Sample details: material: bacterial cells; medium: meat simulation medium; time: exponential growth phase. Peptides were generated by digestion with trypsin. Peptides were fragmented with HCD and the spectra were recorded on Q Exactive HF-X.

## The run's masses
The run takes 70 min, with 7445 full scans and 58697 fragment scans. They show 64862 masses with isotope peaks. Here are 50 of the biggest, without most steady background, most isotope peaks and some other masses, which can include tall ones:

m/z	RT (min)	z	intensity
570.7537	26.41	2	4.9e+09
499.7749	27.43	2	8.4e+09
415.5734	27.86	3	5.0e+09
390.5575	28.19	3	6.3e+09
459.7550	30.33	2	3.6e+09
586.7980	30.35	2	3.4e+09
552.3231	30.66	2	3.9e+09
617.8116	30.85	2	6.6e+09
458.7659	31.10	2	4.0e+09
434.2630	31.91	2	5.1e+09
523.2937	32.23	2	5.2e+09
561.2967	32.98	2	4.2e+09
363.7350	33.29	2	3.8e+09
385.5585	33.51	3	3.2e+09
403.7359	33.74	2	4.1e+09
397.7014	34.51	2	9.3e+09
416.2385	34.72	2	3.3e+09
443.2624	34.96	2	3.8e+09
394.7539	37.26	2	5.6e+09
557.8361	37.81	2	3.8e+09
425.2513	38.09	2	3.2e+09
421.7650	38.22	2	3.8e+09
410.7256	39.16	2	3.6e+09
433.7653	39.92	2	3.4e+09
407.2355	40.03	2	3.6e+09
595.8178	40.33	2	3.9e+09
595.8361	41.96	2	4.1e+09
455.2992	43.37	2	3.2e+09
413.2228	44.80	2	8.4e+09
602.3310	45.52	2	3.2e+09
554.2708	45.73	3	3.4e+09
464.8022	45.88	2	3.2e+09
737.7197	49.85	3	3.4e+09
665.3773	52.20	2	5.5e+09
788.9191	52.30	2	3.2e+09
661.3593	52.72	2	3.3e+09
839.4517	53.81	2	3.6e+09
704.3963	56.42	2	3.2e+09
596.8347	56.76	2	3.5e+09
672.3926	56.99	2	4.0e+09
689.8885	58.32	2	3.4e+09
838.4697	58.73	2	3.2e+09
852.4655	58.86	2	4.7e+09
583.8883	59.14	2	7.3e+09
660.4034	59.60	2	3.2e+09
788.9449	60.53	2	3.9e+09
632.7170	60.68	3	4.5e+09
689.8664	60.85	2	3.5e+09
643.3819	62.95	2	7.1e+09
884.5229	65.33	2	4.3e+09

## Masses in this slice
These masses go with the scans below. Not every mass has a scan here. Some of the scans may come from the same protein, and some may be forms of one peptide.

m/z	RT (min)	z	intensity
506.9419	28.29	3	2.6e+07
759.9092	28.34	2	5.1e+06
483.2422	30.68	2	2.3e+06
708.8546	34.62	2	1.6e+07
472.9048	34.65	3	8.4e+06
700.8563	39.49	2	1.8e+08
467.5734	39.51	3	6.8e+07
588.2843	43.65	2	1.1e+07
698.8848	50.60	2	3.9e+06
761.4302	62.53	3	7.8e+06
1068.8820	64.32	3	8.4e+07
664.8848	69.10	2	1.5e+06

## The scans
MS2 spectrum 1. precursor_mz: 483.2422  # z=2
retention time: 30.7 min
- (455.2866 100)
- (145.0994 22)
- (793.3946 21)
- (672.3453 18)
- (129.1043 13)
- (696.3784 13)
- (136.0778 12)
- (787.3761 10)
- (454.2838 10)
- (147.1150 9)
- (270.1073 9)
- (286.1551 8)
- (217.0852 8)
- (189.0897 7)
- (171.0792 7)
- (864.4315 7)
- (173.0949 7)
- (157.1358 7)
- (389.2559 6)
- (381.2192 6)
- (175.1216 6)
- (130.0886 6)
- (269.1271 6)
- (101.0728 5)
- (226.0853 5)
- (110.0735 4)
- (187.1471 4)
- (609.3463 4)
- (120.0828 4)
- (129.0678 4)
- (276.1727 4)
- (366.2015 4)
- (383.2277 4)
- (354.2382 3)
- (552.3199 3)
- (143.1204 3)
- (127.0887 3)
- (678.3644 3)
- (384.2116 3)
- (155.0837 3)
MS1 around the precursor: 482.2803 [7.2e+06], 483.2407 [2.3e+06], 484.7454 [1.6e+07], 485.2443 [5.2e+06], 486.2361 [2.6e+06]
Likeliest peptide: TAD[Dehydrated]SGYLTR - 90%
Protein: DNA-directed RNA polymerase subunit beta' (rpoC, P77839)
Assignments: 175.1216 (y1), 276.1727 (y2), 389.2559 (y3), 552.3199 (y4), 609.3463 (y5), 696.3784 (y6), 793.3946 (y7), 864.4315 (y8), 173.0949 (b2), 270.1073 (b3), 678.3644 (y6-H2O), 155.0837 (b2-H2O), 145.0994 (a2), 136.0778 (imm Y)

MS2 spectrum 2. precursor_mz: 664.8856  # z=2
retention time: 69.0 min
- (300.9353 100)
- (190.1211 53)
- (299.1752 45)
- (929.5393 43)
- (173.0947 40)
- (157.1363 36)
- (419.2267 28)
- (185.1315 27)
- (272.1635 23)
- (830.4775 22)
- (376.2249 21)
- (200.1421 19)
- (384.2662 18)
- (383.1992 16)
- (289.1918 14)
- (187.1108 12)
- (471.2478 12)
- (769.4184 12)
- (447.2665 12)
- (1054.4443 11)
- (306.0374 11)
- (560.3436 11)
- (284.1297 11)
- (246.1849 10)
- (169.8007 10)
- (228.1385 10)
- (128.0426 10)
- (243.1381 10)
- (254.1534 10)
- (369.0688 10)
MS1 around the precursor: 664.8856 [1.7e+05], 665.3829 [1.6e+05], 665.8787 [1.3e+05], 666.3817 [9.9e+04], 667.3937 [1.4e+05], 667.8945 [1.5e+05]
Likeliest peptide: unidentified

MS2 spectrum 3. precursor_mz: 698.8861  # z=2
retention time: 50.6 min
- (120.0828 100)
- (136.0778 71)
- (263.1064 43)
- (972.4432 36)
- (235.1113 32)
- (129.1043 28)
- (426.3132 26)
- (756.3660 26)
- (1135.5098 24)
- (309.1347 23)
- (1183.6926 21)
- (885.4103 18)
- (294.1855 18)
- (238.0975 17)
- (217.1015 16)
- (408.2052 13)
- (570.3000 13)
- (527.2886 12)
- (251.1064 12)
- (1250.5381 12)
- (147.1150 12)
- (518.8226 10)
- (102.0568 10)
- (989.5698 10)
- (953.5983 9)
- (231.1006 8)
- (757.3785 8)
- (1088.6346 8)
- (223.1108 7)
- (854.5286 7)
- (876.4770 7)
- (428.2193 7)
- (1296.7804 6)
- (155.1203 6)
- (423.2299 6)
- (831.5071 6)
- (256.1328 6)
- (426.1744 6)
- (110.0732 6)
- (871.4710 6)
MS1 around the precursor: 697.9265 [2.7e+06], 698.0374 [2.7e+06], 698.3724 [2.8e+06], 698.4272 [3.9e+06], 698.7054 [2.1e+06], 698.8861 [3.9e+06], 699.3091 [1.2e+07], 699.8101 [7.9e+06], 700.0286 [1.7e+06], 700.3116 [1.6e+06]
Likeliest peptide: [Carbamyl]-GHAVITELTGEVK - 35%
Protein: DNA-directed RNA polymerase subunit beta' (rpoC, P77839), if the peptide is right
Assignments: 147.1150 (y1), 876.4770 (y8), 989.5698 (y9), 1088.6346 (y10), 238.0975 (b2), 309.1347 (b3), 408.2052 (b4), 129.1043 (y1-H2O), 102.0568 (imm E), 110.0732 (imm H)

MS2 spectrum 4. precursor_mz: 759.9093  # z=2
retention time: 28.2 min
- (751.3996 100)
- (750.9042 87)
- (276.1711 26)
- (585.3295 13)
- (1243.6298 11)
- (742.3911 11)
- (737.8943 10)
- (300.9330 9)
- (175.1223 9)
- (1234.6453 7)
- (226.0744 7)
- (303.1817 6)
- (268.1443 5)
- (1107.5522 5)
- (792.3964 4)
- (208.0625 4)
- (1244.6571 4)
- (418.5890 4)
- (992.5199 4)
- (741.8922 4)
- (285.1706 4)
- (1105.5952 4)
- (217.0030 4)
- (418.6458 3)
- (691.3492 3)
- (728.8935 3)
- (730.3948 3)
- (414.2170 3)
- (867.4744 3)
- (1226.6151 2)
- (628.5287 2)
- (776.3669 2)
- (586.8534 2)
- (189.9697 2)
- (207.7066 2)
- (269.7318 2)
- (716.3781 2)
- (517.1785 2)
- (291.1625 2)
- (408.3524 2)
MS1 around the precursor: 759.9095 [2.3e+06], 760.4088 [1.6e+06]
Likeliest peptide: QREITVTGTQETR - 99%
Protein: DNA-directed RNA polymerase subunit beta' (rpoC, P77839)
Assignments: 175.1223 (y1), 276.1711 (y2), 691.3492 (y6), 792.3964 (y7), 992.5199 (y9), 1105.5952 (y10), 1234.6453 (y11), 285.1706 (b2), 414.2170 (b3), 1243.6298 (b11), 268.1443 (b2-NH3), 867.4744 (b8-H2O), 1226.6151 (b11-NH3), 750.9042 (parent-H2O++), 751.3996 (parent-NH3++)

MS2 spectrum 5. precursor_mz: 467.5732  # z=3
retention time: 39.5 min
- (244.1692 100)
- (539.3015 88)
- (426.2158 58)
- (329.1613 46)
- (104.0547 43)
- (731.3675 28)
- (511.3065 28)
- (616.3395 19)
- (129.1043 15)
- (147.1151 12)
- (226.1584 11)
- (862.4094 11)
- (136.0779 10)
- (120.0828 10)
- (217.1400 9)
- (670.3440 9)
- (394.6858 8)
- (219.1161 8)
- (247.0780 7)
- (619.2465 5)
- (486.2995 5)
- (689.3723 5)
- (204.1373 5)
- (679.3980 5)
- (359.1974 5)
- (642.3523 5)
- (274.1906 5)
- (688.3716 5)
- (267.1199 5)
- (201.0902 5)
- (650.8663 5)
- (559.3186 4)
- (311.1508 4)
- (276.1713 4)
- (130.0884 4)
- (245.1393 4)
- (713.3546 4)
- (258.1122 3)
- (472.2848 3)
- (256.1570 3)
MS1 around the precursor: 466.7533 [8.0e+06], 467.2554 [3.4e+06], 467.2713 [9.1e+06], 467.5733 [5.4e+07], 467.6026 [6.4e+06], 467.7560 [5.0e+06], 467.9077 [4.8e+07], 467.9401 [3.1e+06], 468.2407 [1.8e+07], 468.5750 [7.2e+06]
Likeliest peptide: RGDPLMDGSIDPK - 99%
Protein: DNA-directed RNA polymerase subunit beta' (rpoC, P77839)
Assignments: 147.1151 (y1), 244.1692 (y2), 359.1974 (y3), 472.2848 (y4), 559.3186 (y5), 616.3395 (y6), 731.3675 (y7), 862.4094 (y8), 329.1613 (b3), 426.2158 (b4), 539.3015 (b5), 670.3440 (b6), 129.1043 (y1-H2O), 130.0884 (y1-NH3), 226.1584 (y2-H2O), 713.3546 (y7-H2O), 311.1508 (b3-H2O), 511.3065 (a5), 642.3523 (a6), 247.0780 (MD internal), 104.0547 (imm M)

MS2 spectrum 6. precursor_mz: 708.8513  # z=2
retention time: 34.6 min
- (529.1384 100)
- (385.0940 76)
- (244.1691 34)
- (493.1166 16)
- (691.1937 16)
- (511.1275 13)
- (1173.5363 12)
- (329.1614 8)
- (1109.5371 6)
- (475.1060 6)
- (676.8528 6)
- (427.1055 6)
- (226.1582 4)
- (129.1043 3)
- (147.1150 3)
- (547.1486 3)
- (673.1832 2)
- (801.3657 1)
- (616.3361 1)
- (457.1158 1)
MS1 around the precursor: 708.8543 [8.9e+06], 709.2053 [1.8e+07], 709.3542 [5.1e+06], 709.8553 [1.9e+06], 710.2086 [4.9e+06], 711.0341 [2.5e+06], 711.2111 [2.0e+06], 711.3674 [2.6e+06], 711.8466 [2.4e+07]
Against scan 5, this peptide measures about 15.99 Da heavier. Shared peaks include scan 5's b3, y1, y2 and y6.
Likeliest peptide: RGDPLM[Oxidation]DGSIDPK - 90%
Protein: DNA-directed RNA polymerase subunit beta' (rpoC, P77839)
Assignments: 147.1150 (y1), 244.1691 (y2), 616.3361 (y6), 329.1614 (b3), 801.3657 (b7), 1173.5363 (b11), 129.1043 (y1-H2O), 226.1582 (y2-H2O), 1109.5371 (b11-CH4SO), 676.8528 (parent-CH4SO++)

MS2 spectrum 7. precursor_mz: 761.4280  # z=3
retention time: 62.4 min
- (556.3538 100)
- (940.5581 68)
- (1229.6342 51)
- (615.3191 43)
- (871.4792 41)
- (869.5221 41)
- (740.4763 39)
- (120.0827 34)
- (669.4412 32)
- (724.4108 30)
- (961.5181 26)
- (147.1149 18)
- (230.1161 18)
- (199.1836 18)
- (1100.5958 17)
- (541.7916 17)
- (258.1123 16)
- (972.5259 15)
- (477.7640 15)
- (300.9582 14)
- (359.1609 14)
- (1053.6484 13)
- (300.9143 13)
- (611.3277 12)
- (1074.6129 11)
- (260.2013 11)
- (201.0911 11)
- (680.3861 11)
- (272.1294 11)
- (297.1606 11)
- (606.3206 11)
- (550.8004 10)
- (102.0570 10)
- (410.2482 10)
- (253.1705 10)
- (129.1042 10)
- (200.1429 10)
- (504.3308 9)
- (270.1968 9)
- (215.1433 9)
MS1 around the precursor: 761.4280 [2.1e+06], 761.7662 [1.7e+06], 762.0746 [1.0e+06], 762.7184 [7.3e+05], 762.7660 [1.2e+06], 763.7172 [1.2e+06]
Likeliest peptide: IRPDELFTQEIAEAIPAAGIK - 99%
Protein: DNA-directed RNA polymerase subunit beta' (rpoC, P77839)
Assignments: 147.1149 (y1), 260.2013 (y2), 556.3538 (y6), 669.4412 (y7), 740.4763 (y8), 869.5221 (y9), 940.5581 (y10), 1053.6484 (y11), 270.1968 (b2), 611.3277 (b5), 724.4108 (b6), 871.4792 (b7), 972.5259 (b8), 1100.5958 (b9), 550.8004 (b9++), 1229.6342 (b10), 615.3191 (b10++), 129.1042 (y1-H2O), 253.1705 (b2-NH3), 297.1606 (b5-H2O++), 477.7640 (b8-H2O++), 541.7916 (b9-H2O++), 606.3206 (b10-H2O++), 201.0911 (AE internal), 230.1161 (TQ internal), 258.1123 (QE internal), 272.1294 (AEA internal), 359.1609 (TQE internal), 410.2482 (PAAGI internal), 102.0570 (imm E), 120.0827 (imm F)

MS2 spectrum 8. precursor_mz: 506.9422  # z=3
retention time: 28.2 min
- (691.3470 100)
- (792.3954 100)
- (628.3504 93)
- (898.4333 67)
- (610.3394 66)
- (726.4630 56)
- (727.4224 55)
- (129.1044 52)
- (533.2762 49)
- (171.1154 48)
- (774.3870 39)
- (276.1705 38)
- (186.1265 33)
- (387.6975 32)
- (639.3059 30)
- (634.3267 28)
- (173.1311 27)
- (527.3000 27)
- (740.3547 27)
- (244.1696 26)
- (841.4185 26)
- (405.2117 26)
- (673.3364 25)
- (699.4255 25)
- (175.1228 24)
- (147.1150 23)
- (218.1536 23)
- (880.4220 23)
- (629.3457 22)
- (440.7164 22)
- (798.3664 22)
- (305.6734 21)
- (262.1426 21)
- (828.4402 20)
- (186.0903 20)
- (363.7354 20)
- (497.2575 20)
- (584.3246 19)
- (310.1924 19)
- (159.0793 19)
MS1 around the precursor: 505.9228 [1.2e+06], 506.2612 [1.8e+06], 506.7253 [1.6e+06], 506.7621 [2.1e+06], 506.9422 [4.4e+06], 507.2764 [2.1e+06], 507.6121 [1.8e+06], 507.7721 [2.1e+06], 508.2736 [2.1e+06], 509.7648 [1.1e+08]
Same neutral mass as scan 4, in a different charge state and at about the same time. The peaks in common include that scan's y1, y2, y6 and y7.
Likeliest peptide: QREITVTGTQETR - 99%
Protein: DNA-directed RNA polymerase subunit beta' (rpoC, P77839)
Assignments: 175.1228 (y1), 276.1705 (y2), 405.2117 (y3), 533.2762 (y4), 634.3267 (y5), 691.3470 (y6), 792.3954 (y7), 527.3000 (b4), 628.3504 (b5), 727.4224 (b6), 673.3364 (y6-H2O), 774.3870 (y7-H2O), 387.6975 (y7-H2O++), 610.3394 (b5-H2O), 305.6734 (b5-H2O++), 699.4255 (a6), 159.0793 (TG internal)

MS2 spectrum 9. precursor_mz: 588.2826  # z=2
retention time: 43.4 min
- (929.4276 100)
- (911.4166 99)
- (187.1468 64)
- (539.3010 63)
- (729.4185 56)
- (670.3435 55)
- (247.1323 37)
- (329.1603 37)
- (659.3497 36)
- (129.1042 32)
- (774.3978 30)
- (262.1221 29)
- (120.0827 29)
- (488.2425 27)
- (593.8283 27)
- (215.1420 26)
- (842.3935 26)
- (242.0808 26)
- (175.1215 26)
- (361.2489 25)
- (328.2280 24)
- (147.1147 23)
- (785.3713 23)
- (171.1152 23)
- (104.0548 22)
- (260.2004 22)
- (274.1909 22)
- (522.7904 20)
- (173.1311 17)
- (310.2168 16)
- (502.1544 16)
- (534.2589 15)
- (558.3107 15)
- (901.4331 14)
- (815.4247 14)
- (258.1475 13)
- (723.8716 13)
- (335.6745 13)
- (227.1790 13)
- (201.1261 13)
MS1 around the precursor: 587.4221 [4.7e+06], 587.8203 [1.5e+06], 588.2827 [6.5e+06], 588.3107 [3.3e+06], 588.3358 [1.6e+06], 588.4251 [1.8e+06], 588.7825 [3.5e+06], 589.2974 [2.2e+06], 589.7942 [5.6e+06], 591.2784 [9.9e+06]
Relative to scan 5, the neutral mass is about 225.15 Da lighter. Recurring here: that scan's b3, b5 and b6. Shifted by that mass: scan 5's y4 to 247.1323 (y2 here).
Likeliest peptide: RGDPLMDGSID - 99%
Protein: DNA-directed RNA polymerase subunit beta' (rpoC, P77839)
Assignments: 247.1323 (y2), 329.1603 (b3), 539.3010 (b5), 670.3435 (b6), 335.6745 (b6++), 785.3713 (b7), 842.3935 (b8), 929.4276 (b9), 911.4166 (b9-H2O), 901.4331 (a9), 258.1475 (GSI internal), 104.0548 (imm M)

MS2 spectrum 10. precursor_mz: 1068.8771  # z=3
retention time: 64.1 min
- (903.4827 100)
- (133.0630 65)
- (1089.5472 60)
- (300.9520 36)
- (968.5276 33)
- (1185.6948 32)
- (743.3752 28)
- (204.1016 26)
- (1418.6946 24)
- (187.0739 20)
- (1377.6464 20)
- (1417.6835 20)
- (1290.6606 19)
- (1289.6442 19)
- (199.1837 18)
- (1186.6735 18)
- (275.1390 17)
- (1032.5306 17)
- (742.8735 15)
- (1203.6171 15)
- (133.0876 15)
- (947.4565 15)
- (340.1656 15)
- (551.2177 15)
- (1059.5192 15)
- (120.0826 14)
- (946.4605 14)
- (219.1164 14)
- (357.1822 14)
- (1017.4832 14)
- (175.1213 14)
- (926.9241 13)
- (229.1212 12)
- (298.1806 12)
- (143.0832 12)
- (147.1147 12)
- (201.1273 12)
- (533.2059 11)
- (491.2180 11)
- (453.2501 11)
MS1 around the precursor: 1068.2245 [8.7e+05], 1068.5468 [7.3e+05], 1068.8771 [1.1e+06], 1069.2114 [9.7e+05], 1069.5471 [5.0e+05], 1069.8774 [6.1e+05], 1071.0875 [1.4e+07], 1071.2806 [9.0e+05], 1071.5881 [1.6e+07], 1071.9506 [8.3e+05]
Likeliest peptide: DLSTGSEVEVGEAVGIVAAQ[Deamidated]SIGEPGTQLTMR via the M+2 peak - 80%; alternatively DLSTGSEVEVGEAVGIVAAQSIGEPGTQLTMR via the M+3 peak - 10%
Protein: DNA-directed RNA polymerase subunit beta' (rpoC, P77839)
Assignments, assuming the first: 175.1213 (y1), 903.4827 (y8), 1032.5306 (y9), 1089.5472 (y10), 1418.6946 (y13), 229.1212 (b2), 1017.4832 (b10), 201.1273 (a2), 357.1822 (VGEA internal)

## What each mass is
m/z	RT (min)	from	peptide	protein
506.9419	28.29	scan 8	QREITVTGTQETR	rpoC
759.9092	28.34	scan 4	QREITVTGTQETR	rpoC
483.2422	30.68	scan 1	TAD[Dehydrated]SGYLTR	rpoC
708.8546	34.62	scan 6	RGDPLM[Oxidation]DGSIDPK	rpoC
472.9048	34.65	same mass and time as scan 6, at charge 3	RGDPLM[Oxidation]DGSIDPK	rpoC
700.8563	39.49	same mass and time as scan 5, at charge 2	RGDPLMDGSIDPK	rpoC
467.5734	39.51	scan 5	RGDPLMDGSIDPK	rpoC
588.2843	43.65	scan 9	RGDPLMDGSID	rpoC
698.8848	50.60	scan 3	[Carbamyl]-GHAVITELTGEVK (only a guess)	rpoC, if the peptide is right
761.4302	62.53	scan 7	IRPDELFTQEIAEAIPAAGIK	rpoC
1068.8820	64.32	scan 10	DLSTGSEVEVGEAVGIVAAQ[Deamidated]SIGEPGTQLTMR via the M+2 peak (uncertain)	rpoC
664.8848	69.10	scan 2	unknown	-

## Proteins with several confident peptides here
- Scans 1, 4, 5, 6, 7, 8, 9 and 10: 6 peptides of DNA-directed RNA polymerase subunit beta' (rpoC, P77839). These scans cover residues 794-802, 862-882, 906-937, 988-1000 and 1020-1032 of its 1053 residues. Scan 3 may belong here too.